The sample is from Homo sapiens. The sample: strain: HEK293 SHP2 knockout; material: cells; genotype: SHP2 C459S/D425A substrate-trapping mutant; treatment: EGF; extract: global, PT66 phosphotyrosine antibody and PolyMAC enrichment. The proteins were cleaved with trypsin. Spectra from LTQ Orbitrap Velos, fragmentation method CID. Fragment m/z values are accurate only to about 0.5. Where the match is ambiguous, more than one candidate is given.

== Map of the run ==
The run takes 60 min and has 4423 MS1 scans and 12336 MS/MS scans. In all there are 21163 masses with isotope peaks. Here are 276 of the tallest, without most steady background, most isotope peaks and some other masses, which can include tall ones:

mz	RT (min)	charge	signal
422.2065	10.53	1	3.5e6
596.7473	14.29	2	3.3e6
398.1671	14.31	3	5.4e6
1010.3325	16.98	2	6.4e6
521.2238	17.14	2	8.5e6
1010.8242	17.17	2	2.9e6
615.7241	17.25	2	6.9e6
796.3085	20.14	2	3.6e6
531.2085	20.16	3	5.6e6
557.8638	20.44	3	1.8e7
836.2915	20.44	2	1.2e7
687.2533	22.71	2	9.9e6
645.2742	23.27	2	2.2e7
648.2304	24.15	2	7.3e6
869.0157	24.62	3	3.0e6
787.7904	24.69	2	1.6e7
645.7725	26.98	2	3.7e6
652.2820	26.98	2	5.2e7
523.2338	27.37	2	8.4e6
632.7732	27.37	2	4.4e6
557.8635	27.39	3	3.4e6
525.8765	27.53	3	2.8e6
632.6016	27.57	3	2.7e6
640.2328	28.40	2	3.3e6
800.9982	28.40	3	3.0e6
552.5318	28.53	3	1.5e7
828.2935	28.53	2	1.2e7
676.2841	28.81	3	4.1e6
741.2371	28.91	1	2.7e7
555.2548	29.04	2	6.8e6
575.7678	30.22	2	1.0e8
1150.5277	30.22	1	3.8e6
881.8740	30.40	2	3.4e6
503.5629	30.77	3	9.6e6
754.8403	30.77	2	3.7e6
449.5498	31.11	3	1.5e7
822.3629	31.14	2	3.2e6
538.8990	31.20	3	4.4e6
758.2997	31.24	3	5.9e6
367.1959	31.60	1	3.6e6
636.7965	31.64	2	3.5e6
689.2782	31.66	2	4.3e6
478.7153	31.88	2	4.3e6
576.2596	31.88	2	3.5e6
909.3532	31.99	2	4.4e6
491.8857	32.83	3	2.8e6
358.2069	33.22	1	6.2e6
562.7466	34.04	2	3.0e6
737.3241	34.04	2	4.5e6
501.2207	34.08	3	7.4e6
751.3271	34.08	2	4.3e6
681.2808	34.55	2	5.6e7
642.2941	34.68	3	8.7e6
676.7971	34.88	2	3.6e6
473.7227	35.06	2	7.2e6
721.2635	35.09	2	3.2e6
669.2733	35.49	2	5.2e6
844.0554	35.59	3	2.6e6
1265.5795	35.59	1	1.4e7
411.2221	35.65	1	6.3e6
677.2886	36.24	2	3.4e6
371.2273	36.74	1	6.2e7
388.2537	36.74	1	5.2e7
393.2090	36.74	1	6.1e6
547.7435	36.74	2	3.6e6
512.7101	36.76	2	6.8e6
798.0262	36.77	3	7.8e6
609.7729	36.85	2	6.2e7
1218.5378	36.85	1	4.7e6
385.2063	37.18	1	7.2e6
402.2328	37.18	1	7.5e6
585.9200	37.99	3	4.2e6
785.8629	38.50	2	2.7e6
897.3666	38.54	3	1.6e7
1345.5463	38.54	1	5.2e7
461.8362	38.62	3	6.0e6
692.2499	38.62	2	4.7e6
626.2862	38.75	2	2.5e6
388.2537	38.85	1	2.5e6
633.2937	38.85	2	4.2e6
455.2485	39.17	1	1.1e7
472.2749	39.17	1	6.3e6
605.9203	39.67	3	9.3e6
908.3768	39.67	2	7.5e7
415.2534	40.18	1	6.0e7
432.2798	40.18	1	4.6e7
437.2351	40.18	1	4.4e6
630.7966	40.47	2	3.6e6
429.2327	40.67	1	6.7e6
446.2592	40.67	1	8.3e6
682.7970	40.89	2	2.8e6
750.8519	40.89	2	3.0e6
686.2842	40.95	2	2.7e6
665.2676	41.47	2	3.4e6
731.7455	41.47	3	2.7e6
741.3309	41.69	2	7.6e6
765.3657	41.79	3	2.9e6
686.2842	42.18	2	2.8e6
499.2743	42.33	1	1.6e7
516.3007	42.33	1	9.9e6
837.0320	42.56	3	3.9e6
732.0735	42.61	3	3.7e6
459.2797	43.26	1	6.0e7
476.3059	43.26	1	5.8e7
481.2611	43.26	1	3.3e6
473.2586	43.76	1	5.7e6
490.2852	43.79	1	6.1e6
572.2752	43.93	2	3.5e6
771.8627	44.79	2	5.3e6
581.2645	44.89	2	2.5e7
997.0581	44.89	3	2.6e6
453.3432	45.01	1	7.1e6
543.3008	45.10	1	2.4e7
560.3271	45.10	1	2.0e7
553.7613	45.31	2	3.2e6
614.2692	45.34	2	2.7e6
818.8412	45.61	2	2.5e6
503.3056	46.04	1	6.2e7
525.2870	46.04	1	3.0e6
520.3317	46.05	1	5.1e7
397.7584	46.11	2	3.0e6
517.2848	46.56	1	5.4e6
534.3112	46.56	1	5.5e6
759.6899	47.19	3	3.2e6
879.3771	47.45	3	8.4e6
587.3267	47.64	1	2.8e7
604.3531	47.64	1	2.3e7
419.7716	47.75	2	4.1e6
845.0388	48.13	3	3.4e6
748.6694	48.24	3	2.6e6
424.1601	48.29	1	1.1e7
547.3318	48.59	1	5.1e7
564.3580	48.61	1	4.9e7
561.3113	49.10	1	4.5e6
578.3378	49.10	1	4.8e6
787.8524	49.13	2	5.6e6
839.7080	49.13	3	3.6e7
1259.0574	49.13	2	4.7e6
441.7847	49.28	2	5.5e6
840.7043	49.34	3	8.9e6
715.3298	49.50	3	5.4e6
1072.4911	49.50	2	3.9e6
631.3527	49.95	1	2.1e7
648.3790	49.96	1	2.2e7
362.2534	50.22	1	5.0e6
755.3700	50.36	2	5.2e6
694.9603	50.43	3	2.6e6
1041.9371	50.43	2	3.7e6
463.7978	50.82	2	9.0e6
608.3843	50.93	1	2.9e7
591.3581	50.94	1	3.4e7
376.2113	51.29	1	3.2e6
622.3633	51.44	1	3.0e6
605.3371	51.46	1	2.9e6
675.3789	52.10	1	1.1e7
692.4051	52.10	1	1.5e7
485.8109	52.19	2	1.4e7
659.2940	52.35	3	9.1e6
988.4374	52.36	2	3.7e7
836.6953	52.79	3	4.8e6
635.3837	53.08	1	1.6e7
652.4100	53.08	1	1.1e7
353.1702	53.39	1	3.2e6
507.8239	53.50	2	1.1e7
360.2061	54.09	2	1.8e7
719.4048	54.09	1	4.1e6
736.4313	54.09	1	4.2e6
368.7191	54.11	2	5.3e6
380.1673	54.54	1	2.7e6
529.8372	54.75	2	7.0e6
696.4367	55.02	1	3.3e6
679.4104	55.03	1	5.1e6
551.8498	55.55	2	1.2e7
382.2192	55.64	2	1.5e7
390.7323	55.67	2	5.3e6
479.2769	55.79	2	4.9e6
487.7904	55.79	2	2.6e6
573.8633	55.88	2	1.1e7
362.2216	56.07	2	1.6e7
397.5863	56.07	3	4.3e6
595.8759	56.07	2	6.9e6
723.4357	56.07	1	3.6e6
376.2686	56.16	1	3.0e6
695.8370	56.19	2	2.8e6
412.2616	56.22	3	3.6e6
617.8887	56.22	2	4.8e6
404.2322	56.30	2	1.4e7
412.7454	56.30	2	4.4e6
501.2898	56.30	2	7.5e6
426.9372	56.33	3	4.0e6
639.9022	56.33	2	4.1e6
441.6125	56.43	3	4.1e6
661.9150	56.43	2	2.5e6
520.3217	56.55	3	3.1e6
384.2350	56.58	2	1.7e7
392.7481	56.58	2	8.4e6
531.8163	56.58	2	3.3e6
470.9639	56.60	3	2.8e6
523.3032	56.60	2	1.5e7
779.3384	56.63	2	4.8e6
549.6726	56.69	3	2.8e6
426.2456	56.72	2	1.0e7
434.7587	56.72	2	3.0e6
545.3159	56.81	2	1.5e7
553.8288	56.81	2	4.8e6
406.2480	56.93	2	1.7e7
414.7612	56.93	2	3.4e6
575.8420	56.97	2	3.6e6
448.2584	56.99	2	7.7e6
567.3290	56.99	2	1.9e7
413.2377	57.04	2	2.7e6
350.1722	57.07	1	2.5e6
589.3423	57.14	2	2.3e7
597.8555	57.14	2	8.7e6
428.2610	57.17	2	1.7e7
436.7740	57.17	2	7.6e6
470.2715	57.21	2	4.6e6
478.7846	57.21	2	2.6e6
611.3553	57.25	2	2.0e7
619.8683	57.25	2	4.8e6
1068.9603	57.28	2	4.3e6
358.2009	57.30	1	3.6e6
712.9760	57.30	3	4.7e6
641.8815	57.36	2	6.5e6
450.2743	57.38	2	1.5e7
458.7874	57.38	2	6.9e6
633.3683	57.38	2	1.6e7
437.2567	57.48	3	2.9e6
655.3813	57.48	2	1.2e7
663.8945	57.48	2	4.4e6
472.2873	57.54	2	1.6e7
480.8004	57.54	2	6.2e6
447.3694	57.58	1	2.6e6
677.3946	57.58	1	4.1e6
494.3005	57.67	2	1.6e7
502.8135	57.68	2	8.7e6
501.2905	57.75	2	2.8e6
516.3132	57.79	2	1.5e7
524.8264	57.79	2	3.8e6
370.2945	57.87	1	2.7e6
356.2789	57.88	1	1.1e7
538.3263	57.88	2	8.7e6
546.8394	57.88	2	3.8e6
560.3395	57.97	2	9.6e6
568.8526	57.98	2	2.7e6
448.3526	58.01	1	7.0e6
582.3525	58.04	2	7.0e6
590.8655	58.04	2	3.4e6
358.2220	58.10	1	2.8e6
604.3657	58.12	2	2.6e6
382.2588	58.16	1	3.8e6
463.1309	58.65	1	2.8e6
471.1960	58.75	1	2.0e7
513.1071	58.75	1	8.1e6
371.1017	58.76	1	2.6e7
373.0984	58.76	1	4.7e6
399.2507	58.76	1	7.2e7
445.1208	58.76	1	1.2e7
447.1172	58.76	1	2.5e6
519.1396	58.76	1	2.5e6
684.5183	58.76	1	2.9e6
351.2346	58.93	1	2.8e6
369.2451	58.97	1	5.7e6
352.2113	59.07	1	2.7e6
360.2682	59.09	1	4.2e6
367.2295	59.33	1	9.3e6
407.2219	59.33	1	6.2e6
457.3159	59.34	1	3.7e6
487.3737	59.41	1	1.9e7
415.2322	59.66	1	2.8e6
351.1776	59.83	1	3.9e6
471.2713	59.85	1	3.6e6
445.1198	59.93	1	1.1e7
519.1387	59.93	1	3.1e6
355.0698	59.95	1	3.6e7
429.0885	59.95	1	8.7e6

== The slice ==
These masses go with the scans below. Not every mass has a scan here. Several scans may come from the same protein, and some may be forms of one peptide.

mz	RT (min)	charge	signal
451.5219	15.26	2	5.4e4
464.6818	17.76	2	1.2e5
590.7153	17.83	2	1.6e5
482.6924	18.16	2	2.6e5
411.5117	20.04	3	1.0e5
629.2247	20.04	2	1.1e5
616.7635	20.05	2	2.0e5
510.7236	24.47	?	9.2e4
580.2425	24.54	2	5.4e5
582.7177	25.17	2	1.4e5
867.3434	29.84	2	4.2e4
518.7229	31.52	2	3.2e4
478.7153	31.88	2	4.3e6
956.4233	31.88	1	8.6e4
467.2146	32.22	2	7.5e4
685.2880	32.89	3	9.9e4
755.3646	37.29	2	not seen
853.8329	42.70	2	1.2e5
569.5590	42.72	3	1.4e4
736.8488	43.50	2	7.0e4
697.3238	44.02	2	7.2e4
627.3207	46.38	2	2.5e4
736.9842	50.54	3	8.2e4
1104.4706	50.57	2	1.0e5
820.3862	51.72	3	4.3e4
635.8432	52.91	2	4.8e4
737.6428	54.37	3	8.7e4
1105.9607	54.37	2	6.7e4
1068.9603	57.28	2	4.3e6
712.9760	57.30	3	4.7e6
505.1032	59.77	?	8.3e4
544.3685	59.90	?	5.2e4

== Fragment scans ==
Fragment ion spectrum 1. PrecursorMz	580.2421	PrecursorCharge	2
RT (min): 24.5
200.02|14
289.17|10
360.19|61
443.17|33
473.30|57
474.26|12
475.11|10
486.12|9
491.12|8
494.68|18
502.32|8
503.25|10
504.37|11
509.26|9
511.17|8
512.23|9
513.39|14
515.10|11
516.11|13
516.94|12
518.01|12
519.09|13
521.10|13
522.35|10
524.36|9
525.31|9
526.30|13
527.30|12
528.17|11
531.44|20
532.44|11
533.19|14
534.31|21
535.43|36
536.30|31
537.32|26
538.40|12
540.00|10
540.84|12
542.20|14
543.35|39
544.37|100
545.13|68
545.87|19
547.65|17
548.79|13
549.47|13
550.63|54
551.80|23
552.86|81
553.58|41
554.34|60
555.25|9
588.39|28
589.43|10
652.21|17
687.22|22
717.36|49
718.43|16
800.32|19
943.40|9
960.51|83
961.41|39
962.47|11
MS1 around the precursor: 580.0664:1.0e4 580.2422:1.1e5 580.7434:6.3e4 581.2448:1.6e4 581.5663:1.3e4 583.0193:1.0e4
Assignment: AQY(ph)EDIANR [99%]
From: Keratin, type II cytoskeletal 8 (KRT8, P05787) (or a close relative)
Assignments: 289.17 (y2); 360.19 (y3); 473.30 (y4); 588.39 (y5); 717.36 (y6); 960.51 (y7); 200.02 (b2); 443.17 (b3); 687.22 (b5); 800.32 (b6); 943.40 (y7-NH3); 474.26 (y4+i); 589.43 (y5+i); 718.43 (y6+i); 961.41 (y7+i)

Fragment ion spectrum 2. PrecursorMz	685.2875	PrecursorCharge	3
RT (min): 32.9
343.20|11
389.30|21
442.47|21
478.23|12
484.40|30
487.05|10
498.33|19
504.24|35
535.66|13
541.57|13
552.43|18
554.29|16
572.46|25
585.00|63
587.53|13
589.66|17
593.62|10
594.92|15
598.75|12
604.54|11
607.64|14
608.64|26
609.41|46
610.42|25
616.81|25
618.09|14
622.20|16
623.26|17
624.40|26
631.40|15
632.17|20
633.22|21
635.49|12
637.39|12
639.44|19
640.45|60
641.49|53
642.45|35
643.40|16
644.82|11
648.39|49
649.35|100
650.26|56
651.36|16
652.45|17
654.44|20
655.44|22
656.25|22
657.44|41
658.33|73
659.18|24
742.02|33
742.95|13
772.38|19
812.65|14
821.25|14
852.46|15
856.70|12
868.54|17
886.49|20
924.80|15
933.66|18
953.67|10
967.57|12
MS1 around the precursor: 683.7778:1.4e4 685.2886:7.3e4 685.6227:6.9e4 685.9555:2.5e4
Assignment: IGGDAGTSLNSNDY(ph)GYGGQK [75%]; IGGDAGTSLNS(ph)NDYGYGGQK [15%]
From: Far upstream element-binding protein 1 (FUBP1, Q96AE4)
Assignments (best match): 389.30 (y4); 552.43 (y5); 609.41 (y6); 852.46 (y7); 967.57 (y8); 585.00 (y10²⁺); 742.02 (y13²⁺); 821.25 (y15²⁺); 856.70 (y16²⁺); 343.20 (b4); 572.46 (b7); 772.38 (b9); 886.49 (b10)

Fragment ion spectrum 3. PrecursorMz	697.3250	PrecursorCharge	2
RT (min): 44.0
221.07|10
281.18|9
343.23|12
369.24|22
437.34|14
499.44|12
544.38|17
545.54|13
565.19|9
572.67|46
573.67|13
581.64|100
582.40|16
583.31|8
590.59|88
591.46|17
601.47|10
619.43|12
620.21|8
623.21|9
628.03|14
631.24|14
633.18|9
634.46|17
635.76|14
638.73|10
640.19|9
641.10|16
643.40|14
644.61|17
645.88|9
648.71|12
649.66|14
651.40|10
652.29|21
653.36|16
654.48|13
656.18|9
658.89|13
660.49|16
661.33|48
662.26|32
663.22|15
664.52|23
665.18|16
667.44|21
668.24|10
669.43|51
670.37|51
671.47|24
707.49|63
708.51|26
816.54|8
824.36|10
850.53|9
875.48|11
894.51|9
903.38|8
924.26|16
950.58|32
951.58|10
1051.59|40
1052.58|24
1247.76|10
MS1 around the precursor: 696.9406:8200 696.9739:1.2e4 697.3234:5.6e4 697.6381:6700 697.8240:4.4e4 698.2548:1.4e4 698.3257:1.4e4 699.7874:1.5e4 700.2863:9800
Assignment: DVQTY(ph)YGQVLK [98%]
From: Arsenite methyltransferase (AS3MT, Q9HBK9)
Assignments: 544.38 (y5); 707.49 (y6); 950.58 (y7); 1051.59 (y8); 590.59 (y9²⁺); 343.23 (b3); 850.53 (b6); 1247.76 (b10); 669.43 (b5-H2O); 670.37 (b5-NH3); 671.47 (b5-NH3+i); 708.51 (y6+i); 951.58 (y7+i); 1052.58 (y8+i)

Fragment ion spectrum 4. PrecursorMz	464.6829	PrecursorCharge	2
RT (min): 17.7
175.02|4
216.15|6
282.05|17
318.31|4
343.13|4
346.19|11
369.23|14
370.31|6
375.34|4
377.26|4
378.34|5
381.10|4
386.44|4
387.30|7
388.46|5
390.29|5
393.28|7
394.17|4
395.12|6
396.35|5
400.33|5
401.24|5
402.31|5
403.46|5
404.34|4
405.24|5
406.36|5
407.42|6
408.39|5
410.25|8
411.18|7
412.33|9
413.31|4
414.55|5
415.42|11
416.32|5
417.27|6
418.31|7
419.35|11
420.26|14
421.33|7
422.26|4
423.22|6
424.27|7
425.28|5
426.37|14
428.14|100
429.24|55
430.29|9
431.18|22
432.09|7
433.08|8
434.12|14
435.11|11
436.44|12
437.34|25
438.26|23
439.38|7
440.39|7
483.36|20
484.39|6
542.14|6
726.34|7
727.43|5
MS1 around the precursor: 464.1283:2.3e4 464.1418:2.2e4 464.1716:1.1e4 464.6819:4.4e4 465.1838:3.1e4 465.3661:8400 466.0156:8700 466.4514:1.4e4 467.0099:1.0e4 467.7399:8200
Assignment: DSY(ph)GGPPR [85%]; DS(ph)YGGPPR [10%]
From: RNA-binding motif protein, X chromosome (RBMX, P38159) (or a close relative)
Assignments (best match): 369.23 (y3); 426.37 (y4); 483.36 (y5); 428.14 (b3-H2O); 542.14 (b5-H2O); 484.39 (y5+i)

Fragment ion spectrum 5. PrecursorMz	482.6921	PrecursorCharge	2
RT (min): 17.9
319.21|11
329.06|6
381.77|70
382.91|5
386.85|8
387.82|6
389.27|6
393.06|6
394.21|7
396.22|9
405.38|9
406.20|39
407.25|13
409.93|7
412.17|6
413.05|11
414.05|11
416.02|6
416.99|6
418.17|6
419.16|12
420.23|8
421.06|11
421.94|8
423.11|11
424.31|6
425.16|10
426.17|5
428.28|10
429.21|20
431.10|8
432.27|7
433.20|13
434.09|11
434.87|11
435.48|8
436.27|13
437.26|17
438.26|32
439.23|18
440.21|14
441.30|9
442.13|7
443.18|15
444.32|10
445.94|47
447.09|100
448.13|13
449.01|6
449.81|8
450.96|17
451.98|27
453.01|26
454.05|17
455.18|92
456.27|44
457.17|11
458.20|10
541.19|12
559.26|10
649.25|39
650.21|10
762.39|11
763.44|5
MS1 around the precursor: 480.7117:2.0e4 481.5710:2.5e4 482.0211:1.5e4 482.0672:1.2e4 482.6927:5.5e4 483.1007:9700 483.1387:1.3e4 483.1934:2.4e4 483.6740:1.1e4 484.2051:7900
Assignment: SDLY(ph)SSGR [99%]
From: RNA-binding motif protein, X chromosome (RBMX, P38159)
Assignments: 319.21 (y3); 406.20 (y4); 649.25 (y5); 762.39 (y6); 381.77 (y6²⁺); 559.26 (b4); 389.27 (y4-NH3); 541.19 (b4-H2O); 407.25 (y4+i); 650.21 (y5+i); 763.44 (y6+i)

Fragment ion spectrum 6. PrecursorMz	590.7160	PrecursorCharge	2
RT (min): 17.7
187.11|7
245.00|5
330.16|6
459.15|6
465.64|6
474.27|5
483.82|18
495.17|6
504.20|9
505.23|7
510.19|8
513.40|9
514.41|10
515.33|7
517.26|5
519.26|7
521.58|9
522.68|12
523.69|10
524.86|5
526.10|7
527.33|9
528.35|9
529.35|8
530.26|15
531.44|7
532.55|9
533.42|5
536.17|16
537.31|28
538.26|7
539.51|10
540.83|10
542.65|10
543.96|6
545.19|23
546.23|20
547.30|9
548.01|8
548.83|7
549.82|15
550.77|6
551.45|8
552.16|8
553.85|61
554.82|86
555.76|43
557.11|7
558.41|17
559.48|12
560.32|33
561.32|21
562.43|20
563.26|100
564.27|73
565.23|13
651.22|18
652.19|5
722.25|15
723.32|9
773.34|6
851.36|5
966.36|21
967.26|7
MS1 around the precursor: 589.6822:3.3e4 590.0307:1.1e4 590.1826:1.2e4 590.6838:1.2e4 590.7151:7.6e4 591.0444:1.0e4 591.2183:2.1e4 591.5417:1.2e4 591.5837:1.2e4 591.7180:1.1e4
Assignment: DVDEAY(ph)M(ox)NK [90%]
From: Keratin, type II cytoskeletal 8 (KRT8, P05787) (or a close relative)
Assignments: 651.22 (y4); 722.25 (y5); 851.36 (y6); 966.36 (y7); 483.82 (y7²⁺); 330.16 (b3); 459.15 (b4); 530.26 (b5); 773.34 (b6); 187.11 (a2); 652.19 (y4+i); 723.32 (y5+i); 967.26 (y7+i)

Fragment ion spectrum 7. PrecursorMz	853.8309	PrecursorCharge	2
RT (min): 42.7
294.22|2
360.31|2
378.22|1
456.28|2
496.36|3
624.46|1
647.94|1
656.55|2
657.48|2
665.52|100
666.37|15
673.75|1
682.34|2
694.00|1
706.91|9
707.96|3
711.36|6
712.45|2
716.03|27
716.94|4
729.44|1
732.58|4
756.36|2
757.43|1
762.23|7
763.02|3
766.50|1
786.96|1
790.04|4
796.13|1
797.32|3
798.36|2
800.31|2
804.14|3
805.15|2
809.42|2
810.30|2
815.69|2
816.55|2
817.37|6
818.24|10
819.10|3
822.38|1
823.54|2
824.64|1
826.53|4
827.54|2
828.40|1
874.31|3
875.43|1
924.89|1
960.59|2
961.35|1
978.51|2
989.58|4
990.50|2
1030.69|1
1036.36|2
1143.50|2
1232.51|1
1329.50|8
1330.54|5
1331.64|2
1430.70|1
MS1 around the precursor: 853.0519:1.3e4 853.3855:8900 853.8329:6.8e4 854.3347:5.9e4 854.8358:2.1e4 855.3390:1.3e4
Assignment: EFTPY(ph)DYSQSDFK [99%]
From: Exosome complex component 10 (EXOSC10, Q01780)
Assignments: 294.22 (y2); 496.36 (y4); 711.36 (y6); 874.31 (y7); 989.58 (y8); 1329.50 (y10); 665.52 (y10²⁺); 716.03 (y11²⁺); 706.91 (y11-H2O²⁺); 712.45 (y6+i); 875.43 (y7+i); 990.50 (y8+i); 1330.54 (y10+i)

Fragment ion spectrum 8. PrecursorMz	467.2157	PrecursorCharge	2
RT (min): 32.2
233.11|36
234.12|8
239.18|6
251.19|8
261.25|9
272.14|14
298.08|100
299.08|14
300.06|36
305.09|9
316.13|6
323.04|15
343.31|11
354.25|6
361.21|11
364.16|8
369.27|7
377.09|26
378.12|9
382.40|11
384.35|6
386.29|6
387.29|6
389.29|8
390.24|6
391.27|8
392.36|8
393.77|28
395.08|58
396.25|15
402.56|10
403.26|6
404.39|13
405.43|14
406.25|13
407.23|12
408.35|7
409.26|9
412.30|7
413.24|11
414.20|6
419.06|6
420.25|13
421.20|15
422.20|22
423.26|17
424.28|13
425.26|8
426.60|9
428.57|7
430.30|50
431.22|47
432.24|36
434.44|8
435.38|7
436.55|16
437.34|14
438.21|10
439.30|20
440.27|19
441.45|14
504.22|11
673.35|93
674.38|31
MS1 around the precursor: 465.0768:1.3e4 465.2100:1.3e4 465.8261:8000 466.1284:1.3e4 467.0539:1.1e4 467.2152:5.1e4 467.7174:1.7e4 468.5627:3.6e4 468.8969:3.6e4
Assignment: FLY(ph)SAPR [90%]; FLYS(ph)APR [5%]
From: Protein TASOR (TASOR, Q9UK61)
Assignments (best match): 272.14 (y2); 343.31 (y3); 430.30 (y4); 673.35 (y5); 261.25 (b2); 504.22 (b3); 412.30 (y4-H2O); 233.11 (a2); 674.38 (y5+i)

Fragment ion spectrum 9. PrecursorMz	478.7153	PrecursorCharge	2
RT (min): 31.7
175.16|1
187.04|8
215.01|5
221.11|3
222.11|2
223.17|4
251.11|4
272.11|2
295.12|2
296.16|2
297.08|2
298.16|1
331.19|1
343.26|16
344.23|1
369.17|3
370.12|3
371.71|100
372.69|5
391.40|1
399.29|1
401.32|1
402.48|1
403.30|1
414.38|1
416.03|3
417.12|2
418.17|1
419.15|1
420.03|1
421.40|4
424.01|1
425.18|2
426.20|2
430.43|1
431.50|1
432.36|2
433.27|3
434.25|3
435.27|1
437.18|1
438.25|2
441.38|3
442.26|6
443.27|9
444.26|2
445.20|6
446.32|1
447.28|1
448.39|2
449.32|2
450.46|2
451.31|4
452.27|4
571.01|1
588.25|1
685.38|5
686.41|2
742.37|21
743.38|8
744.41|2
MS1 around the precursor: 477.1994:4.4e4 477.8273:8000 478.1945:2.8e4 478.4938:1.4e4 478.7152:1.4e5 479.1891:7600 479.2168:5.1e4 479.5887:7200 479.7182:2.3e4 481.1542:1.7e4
Assignment: DVGPY(ph)GIR [95%]
From: Nucleosome-remodeling factor subunit BPTF (BPTF, Q12830)
Assignments: 685.38 (y5); 343.26 (y5²⁺); 742.37 (y6); 371.71 (y6²⁺); 421.40 (y7²⁺); 215.01 (b2); 369.17 (b4); 187.04 (a2); 686.41 (y5+i); 743.38 (y6+i)

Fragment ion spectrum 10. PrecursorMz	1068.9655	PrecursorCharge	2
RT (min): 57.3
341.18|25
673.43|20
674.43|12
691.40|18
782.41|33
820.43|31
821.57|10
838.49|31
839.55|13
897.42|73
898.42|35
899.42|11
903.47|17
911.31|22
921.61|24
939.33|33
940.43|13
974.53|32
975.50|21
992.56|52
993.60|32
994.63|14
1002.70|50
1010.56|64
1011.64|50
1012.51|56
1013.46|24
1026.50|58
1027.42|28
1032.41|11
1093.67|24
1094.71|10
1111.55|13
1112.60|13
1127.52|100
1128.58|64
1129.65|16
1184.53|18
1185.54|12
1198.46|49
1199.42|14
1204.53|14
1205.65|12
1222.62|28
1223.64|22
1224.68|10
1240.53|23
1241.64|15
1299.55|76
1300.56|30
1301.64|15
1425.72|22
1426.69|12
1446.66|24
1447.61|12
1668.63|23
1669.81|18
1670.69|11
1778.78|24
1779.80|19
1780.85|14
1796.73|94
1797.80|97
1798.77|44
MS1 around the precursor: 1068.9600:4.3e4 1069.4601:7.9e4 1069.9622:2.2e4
Assignment: SVLEDFFTATEGQY(ph)QPQP [99%]
From: Tyrosine-protein kinase Lck (LCK, P06239)
Assignments: 341.18 (y3); 897.42 (y7); 1026.50 (y8); 1127.52 (y9); 1198.46 (y10); 1299.55 (y11); 1446.66 (y12); 691.40 (b6); 838.49 (b7); 939.33 (b8); 1010.56 (b9); 1111.55 (b10); 1240.53 (b11); 1425.72 (b13); 1668.63 (b14); 1796.73 (b15); 673.43 (b6-H2O); 820.43 (b7-H2O); 921.61 (b8-H2O); 992.56 (b9-H2O); 1222.62 (b11-H2O); 1778.78 (b15-H2O); 821.57 (b7-H2O+i); 839.55 (b7+i); 898.42 (y7+i); 940.43 (b8+i); 993.60 (b9-H2O+i); 1011.64 (b9+i); 1027.42 (y8+i); 1128.58 (y9+i); 1199.42 (y10+i); 1223.64 (b11-H2O+i); 1241.64 (b11+i); 1300.56 (y11+i); 1426.69 (b13+i); 1447.61 (y12+i); 1669.81 (b14+i); 1797.80 (b15+i)

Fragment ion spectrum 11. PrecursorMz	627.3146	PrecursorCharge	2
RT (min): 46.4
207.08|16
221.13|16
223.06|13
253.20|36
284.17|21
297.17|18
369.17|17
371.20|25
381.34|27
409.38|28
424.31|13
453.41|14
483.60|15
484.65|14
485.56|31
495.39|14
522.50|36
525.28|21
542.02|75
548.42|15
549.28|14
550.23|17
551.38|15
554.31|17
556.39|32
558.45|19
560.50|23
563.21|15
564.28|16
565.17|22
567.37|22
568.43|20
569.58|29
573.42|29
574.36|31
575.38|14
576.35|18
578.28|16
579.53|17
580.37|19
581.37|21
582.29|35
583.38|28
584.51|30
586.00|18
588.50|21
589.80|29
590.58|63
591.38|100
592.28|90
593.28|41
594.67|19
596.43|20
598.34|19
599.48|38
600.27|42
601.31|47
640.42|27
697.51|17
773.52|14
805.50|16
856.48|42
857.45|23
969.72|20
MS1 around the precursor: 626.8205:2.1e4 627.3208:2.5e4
Assignment: unknown

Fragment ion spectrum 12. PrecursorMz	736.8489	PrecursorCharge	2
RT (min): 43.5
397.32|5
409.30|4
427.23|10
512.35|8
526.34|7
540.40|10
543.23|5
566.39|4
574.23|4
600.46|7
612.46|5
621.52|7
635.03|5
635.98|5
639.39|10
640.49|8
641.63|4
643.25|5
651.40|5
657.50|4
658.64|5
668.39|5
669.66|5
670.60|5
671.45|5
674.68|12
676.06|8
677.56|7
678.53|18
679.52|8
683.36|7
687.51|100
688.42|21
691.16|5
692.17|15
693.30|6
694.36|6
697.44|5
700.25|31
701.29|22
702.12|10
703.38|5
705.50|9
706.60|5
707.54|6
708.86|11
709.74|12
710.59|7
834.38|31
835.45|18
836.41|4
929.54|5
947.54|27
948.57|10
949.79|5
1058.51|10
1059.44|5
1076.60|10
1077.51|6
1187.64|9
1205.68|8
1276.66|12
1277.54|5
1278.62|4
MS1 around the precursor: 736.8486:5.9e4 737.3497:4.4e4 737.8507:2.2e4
Assignment: VPAEEITY(ph)ETLK [98%]
From: Protein EFR3 homolog B (EFR3B, Q9Y2G0)
Assignments: 834.38 (y6); 947.54 (y7); 1076.60 (y8); 1205.68 (y9); 1276.66 (y10); 687.51 (y11²⁺); 397.32 (b4); 526.34 (b5); 639.39 (b6); 929.54 (y7-H2O); 1058.51 (y8-H2O); 1187.64 (y9-H2O); 678.53 (y11-H2O²⁺); 621.52 (b6-H2O); 835.45 (y6+i); 948.57 (y7+i); 1077.51 (y8+i); 1277.54 (y10+i)

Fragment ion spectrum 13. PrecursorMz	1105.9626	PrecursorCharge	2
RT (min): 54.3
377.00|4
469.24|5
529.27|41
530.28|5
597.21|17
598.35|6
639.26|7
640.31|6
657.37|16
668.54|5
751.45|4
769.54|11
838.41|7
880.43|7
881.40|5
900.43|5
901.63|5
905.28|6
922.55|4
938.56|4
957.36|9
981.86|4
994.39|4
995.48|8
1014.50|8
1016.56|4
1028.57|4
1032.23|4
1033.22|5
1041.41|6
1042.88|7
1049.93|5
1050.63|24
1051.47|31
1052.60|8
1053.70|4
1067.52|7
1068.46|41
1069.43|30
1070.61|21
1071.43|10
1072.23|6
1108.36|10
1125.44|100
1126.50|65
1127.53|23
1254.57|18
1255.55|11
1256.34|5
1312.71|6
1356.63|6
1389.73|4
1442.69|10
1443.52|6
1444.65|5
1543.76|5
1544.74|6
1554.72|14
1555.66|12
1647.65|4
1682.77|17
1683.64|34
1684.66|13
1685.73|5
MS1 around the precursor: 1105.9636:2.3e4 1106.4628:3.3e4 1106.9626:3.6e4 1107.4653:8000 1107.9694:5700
Assignment: LEDYFTSTEPQY(ph)QPGENL [90%]
From: Proto-oncogene tyrosine-protein kinase Src (SRC, P12931)
Assignments: 529.27 (y5); 657.37 (y6); 900.43 (y7); 1028.57 (y8); 1125.44 (y9); 1254.57 (y10); 1442.69 (y12); 1543.76 (y13); 668.54 (b5); 769.54 (b6); 957.36 (b8); 1554.72 (b12); 1682.77 (b13); 639.26 (y6-H2O); 1108.36 (y9-NH3); 751.45 (b6-H2O); 838.41 (b7-H2O); 1068.46 (b9-H2O); 530.28 (y5+i); 1069.43 (b9-H2O+i); 1126.50 (y9+i); 1255.55 (y10+i); 1443.52 (y12+i); 1555.66 (b12+i)

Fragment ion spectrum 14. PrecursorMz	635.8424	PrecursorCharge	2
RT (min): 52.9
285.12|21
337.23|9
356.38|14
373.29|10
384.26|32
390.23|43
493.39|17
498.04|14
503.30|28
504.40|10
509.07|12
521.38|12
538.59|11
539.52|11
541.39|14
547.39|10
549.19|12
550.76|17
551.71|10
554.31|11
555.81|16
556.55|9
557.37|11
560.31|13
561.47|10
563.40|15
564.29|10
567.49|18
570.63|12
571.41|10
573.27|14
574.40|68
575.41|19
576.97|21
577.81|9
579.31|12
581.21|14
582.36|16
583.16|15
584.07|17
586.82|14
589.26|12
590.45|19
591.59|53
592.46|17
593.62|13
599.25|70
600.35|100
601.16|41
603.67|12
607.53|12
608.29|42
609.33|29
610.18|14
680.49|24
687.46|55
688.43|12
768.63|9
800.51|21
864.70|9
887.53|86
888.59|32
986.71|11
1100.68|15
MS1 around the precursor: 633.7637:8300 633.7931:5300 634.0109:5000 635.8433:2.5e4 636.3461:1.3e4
Assignment: VANVSLLALY(ph)K [99%]
From: Small ribosomal subunit protein uS12 (RPS23, P62266)
Assignments: 390.23 (y2); 503.30 (y3); 574.40 (y4); 687.46 (y5); 800.51 (y6); 887.53 (y7); 986.71 (y8); 1100.68 (y9); 285.12 (b3); 384.26 (b4); 768.63 (b8); 680.49 (b7-NH3); 356.38 (a4); 504.40 (y3+i); 575.41 (y4+i); 688.43 (y5+i); 888.59 (y7+i)

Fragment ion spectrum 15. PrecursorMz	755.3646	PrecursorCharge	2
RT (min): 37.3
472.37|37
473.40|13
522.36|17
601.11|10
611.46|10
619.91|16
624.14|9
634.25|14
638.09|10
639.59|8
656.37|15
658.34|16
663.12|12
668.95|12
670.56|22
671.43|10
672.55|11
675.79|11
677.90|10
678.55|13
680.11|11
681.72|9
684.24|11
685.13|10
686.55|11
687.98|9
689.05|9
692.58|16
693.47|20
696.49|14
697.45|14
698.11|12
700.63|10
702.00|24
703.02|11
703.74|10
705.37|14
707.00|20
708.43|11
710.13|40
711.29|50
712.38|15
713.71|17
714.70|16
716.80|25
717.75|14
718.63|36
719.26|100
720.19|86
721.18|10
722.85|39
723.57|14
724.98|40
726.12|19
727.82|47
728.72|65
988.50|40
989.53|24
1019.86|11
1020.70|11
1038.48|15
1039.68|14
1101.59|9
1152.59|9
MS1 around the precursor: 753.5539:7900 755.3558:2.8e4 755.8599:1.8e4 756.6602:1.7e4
Assignment: GITHIGY(ph)TDLPSR [90%]
From: NAD(P) transhydrogenase, mitochondrial (NNT, Q13423)
Assignments: 472.37 (y4); 988.50 (y8); 1101.59 (y9); 522.36 (b5); 1038.48 (b9); 473.40 (y4+i); 989.53 (y8+i)

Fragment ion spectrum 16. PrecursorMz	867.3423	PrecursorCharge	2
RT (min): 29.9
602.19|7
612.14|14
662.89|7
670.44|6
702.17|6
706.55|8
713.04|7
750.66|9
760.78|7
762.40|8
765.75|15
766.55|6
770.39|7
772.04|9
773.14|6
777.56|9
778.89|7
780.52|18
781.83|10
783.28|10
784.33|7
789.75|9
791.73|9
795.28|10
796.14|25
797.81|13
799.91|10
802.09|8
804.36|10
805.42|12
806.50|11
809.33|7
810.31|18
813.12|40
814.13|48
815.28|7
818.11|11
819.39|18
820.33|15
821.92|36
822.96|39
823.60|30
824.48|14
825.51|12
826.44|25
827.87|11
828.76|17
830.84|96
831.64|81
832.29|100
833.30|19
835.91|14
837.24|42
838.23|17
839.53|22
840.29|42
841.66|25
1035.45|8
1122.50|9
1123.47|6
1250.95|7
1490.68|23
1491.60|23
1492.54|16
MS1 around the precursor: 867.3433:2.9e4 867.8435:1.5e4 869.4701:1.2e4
Assignment: SPGGAGGGASGDGGFY(ph)DPK [60%]; SPGGAGGGAS(ph)GDGGFYDPK [20%]; S(ph)PGGAGGGASGDGGFYDPK [10%]
From: Isoform Alpha of Nectin-2 (NECTIN2, Q92692-2)
Assignments (best match): 602.19 (y4); 1035.45 (y9); 1122.50 (y10); 612.14 (b9); 1490.68 (b17); 1123.47 (y10+i); 1491.60 (b17+i)

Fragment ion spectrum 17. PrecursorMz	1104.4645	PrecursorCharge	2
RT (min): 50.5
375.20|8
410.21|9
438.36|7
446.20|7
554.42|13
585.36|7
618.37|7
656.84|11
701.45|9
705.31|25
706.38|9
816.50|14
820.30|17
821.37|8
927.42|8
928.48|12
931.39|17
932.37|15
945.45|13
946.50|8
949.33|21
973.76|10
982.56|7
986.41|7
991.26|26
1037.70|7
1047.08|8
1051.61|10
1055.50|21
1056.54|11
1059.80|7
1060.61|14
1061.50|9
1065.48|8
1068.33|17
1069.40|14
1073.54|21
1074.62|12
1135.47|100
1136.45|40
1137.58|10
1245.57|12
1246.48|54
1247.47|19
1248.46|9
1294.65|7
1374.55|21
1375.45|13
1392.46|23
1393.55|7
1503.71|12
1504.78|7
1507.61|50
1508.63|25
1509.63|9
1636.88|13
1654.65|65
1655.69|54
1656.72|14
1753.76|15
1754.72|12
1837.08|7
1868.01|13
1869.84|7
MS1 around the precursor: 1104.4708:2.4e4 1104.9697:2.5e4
Assignment: VQLNVFDEQGEEDSY(ph)DLK [90%]
From: Protein diaphanous homolog 1 (DIAPH1, O60610)
Assignments: 375.20 (y3); 618.37 (y4); 705.31 (y5); 820.30 (y6); 949.33 (y7); 1135.47 (y9); 1392.46 (y11); 1507.61 (y12); 1654.65 (y13); 1753.76 (y14); 991.26 (y16²⁺); 554.42 (b5); 701.45 (b6); 816.50 (b7); 945.45 (b8); 1073.54 (b9); 1503.71 (b13); 931.39 (y7-H2O); 1245.57 (y10-H2O); 1246.48 (y10-NH3); 1374.55 (y11-H2O); 438.36 (b4-NH3); 927.42 (b8-H2O); 928.48 (b8-NH3); 1055.50 (b9-H2O); 706.38 (y5+i); 821.37 (y6+i); 946.50 (b8+i); 1074.62 (b9+i); 1136.45 (y9+i); 1247.47 (y10-NH3+i); 1375.45 (y11-H2O+i); 1393.55 (y11+i); 1504.78 (b13+i); 1508.63 (y12+i); 1655.69 (y13+i); 1754.72 (y14+i)

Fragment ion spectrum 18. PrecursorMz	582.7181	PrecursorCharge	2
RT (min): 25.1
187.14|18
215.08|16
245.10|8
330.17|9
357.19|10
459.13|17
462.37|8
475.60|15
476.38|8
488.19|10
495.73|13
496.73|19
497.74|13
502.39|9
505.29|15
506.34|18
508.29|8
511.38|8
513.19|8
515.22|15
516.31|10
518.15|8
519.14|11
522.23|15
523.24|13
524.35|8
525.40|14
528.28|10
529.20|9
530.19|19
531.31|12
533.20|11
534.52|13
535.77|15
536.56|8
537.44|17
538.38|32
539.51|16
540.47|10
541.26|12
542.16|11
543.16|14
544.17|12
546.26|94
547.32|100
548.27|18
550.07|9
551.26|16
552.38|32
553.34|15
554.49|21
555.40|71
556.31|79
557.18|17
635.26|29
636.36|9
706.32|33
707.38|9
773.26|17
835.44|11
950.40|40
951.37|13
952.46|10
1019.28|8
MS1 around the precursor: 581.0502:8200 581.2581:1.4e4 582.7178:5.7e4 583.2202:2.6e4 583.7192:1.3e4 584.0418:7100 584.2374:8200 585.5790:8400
Relative to scan 6, this peptide measures about 16.00 Da lighter. The peaks in common include scan 6's b3, b4, b5 and b6. Shifted by that mass: scan 6's y4 to 635.26, y5 to 706.32, y6 to 835.44, y7 to 950.40.
Assignment: DVDEAY(ph)MNK [99%]
From: Keratin, type II cytoskeletal 8 (KRT8, P05787) (or a close relative)
Assignments: 635.26 (y4); 706.32 (y5); 835.44 (y6); 950.40 (y7); 525.40 (y8²⁺); 215.08 (b2); 330.17 (b3); 459.13 (b4); 530.19 (b5); 773.26 (b6); 187.14 (a2); 636.36 (y4+i); 707.38 (y5+i); 951.37 (y7+i)

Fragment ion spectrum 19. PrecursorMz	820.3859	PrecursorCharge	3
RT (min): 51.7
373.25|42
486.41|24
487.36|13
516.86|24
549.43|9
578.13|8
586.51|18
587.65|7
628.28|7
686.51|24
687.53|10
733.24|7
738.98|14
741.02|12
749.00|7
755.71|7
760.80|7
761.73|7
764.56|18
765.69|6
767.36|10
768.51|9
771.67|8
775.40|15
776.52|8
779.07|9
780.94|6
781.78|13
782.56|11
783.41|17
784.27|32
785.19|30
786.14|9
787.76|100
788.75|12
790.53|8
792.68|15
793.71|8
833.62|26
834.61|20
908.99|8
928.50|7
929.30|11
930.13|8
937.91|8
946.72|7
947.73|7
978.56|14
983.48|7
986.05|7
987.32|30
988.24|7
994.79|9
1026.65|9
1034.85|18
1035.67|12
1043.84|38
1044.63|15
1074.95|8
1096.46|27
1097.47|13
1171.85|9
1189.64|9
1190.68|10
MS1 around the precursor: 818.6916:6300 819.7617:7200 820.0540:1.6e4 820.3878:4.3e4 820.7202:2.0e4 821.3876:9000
Assignment: KIEEAM(ox)DGSET(ph)PQLFTVLPEK with an M+1 precursor [60%]; KIEEAM(ox)DGS(ph)ETPQLFTVLPEK with an M+1 precursor [35%]
From: Splicing factor 3B subunit 2 (SF3B2, Q13435)
Assignments (best match): 373.25 (y3); 486.41 (y4); 686.51 (y6); 833.62 (y7); 946.72 (y8); 1171.85 (y10); 586.51 (y10²⁺); 987.32 (b17²⁺); 1043.84 (b18²⁺); 1189.64 (b11-H3PO4); 994.79 (b18-H3PO4²⁺); 764.56 (b14-H3PO4²⁺ or y14-H3PO4²⁺); 787.76 (prec-H3PO4³⁺); 687.53 (y6+i)

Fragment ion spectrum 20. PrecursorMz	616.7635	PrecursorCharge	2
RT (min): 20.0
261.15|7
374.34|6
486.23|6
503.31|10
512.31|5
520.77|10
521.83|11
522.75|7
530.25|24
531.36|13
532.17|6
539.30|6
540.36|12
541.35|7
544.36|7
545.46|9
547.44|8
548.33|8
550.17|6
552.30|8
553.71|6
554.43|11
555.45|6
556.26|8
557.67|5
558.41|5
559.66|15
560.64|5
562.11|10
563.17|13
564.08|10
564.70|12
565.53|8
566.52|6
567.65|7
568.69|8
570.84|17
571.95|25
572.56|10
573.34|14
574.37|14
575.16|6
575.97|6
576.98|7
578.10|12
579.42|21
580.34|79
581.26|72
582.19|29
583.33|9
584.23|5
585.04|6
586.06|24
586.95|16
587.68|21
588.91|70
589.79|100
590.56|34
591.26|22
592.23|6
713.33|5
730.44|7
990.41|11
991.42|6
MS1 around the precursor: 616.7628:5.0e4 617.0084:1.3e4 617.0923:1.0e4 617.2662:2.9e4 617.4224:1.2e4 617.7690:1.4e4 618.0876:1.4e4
Assignment: NKY(ph)EDEINK [90%]
From: Keratin, type II cytoskeletal 8 (KRT8, P05787) (or a close relative)
Assignments: 261.15 (y2); 503.31 (y4); 990.41 (y7); 559.66 (y8²⁺); 713.33 (b5-NH3); 991.42 (y7+i)

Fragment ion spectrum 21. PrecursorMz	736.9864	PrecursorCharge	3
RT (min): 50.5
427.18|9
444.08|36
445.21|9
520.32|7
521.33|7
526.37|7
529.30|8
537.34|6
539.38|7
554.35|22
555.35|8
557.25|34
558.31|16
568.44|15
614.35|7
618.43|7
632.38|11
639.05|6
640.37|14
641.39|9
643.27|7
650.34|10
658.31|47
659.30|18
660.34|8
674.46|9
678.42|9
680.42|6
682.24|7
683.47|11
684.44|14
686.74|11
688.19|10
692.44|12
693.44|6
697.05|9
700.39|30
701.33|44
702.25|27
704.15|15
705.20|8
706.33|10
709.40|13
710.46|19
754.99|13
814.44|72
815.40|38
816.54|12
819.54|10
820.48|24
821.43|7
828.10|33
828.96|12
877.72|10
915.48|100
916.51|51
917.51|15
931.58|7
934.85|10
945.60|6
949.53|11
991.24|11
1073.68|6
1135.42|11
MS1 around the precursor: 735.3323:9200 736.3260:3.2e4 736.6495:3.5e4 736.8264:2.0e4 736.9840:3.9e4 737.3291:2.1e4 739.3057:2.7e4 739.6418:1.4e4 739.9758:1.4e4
Assignment: VQLNVFDEQGEEDSY(ph)DLK with an M+1 precursor [95%]
From: Protein diaphanous homolog 1 (DIAPH1, O60610)
Assignments: 618.43 (y4); 820.48 (y6); 949.53 (y7); 1135.42 (y9); 568.44 (y9²⁺); 632.38 (y10²⁺); 697.05 (y11²⁺); 828.10 (y13²⁺); 877.72 (y14²⁺); 934.85 (y15²⁺); 991.24 (y16²⁺); 554.35 (b5); 701.33 (b6); 945.60 (b8); 1073.68 (b9); 683.47 (b6-H2O); 684.44 (b6-NH3); 526.37 (a5); 555.35 (b5+i); 821.43 (y6+i)

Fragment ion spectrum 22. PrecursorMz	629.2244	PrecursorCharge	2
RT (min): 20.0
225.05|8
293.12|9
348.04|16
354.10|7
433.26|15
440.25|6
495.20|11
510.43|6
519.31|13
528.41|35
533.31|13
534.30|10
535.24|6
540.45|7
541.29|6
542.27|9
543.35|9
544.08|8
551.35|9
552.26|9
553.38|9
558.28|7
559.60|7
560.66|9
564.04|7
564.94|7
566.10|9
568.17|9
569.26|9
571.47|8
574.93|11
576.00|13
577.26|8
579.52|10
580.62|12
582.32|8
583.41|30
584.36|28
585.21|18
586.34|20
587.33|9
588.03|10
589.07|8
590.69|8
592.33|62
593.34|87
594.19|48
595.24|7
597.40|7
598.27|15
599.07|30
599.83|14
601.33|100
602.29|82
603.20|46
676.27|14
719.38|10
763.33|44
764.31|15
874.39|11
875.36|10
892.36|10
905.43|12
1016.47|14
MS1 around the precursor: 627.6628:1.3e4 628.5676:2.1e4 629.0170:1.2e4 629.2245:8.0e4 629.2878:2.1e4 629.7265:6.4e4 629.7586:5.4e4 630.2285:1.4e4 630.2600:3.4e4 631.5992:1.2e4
Assignment: DSYESY(ph)GNSR [90%]
From: RNA-binding motif protein, X chromosome (RBMX, P38159) (or a close relative)
Assignments: 433.26 (y4); 676.27 (y5); 763.33 (y6); 892.36 (y7); 528.41 (y8²⁺); 495.20 (b4); 582.32 (b5); 874.39 (y7-H2O); 348.04 (b3-H2O); 564.04 (b5-H2O); 764.31 (y6+i)

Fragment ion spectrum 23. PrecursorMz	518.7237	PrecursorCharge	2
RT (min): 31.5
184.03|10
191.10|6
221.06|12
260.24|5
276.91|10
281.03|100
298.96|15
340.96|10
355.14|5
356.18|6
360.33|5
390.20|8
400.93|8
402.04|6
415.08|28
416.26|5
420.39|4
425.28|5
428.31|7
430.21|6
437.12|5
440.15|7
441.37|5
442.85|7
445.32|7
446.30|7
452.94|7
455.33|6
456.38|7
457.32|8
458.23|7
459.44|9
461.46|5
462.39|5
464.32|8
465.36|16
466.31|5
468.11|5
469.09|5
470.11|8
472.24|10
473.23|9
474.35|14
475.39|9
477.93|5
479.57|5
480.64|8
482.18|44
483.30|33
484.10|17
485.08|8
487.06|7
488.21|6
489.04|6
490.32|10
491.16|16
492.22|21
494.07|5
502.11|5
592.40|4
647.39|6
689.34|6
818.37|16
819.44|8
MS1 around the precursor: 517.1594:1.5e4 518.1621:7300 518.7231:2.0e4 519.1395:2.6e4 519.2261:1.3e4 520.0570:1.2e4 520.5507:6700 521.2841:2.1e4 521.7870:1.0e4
Assignment: FAEY(ph)GEIK [90%]
From: RNA-binding protein 8A (RBM8A, Q9Y5S9)
Assignments: 260.24 (y2); 689.34 (y5); 818.37 (y6); 428.31 (y4-H2O); 191.10 (a2); 819.44 (y6+i)

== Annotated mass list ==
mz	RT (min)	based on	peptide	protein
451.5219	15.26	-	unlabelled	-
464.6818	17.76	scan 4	DSY(ph)GGPPR (site uncertain)	RBMX (or a close relative)
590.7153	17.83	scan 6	DVDEAY(ph)M(ox)NK	KRT8 (or a close relative)
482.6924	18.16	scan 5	SDLY(ph)SSGR	RBMX
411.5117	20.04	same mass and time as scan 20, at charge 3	NKY(ph)EDEINK	KRT8 (or a close relative)
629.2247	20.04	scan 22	DSYESY(ph)GNSR	RBMX (or a close relative)
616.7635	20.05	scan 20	NKY(ph)EDEINK	KRT8 (or a close relative)
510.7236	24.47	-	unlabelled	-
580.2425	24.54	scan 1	AQY(ph)EDIANR	KRT8 (or a close relative)
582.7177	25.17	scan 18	DVDEAY(ph)MNK	KRT8 (or a close relative)
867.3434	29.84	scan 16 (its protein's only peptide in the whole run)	SPGGAGGGASGDGGFY(ph)DPK (site uncertain)	NECTIN2 (rests on one peptide)
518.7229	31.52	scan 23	FAEY(ph)GEIK	RBM8A
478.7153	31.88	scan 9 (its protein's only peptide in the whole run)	DVGPY(ph)GIR	BPTF (rests on one peptide)
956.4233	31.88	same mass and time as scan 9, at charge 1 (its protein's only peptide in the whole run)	DVGPY(ph)GIR	BPTF (rests on one peptide)
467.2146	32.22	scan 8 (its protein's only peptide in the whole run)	FLY(ph)SAPR (site uncertain)	TASOR (rests on one peptide)
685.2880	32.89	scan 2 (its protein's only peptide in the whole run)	IGGDAGTSLNSNDY(ph)GYGGQK (site uncertain)	FUBP1 (rests on one peptide)
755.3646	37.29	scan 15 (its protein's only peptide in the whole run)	GITHIGY(ph)TDLPSR	NNT (rests on one peptide)
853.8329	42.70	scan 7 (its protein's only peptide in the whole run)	EFTPY(ph)DYSQSDFK	EXOSC10 (rests on one peptide)
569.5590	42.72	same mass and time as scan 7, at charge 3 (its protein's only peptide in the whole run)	EFTPY(ph)DYSQSDFK	EXOSC10 (rests on one peptide)
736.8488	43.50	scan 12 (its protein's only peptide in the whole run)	VPAEEITY(ph)ETLK	EFR3B (rests on one peptide)
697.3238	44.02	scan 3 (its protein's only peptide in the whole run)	DVQTY(ph)YGQVLK	AS3MT (rests on one peptide)
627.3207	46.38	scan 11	unlabelled	-
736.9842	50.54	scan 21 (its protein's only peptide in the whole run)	VQLNVFDEQGEEDSY(ph)DLK with an M+1 precursor	DIAPH1 (rests on one peptide)
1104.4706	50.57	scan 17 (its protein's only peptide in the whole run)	VQLNVFDEQGEEDSY(ph)DLK	DIAPH1 (rests on one peptide)
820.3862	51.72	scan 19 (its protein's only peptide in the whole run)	KIEEAM(ox)DGSET(ph)PQLFTVLPEK with an M+1 precursor (site uncertain)	SF3B2 (rests on one peptide)
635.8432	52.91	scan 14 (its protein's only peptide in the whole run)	VANVSLLALY(ph)K	RPS23 (rests on one peptide)
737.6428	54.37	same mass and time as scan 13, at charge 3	LEDYFTSTEPQY(ph)QPGENL	SRC
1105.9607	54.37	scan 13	LEDYFTSTEPQY(ph)QPGENL	SRC
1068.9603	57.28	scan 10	SVLEDFFTATEGQY(ph)QPQP	LCK
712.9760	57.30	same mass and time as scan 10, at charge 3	SVLEDFFTATEGQY(ph)QPQP	LCK
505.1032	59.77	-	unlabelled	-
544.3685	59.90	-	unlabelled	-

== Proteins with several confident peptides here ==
- Scans 1, 6, 18 and 20: 3 peptides of Keratin, type II cytoskeletal 8 (KRT8, P05787). These scans cover residues 177-185, 199-207 and 265-273 of its 483 residues. 2 of the peptides could also come from a close relative.
- Scans 4, 5 and 22: 3 peptides of RNA-binding motif protein, X chromosome (RBMX, P38159). These scans cover residues 188-195, 283-292 and 332-339 of its 391 residues. 2 of the peptides could also come from a close relative.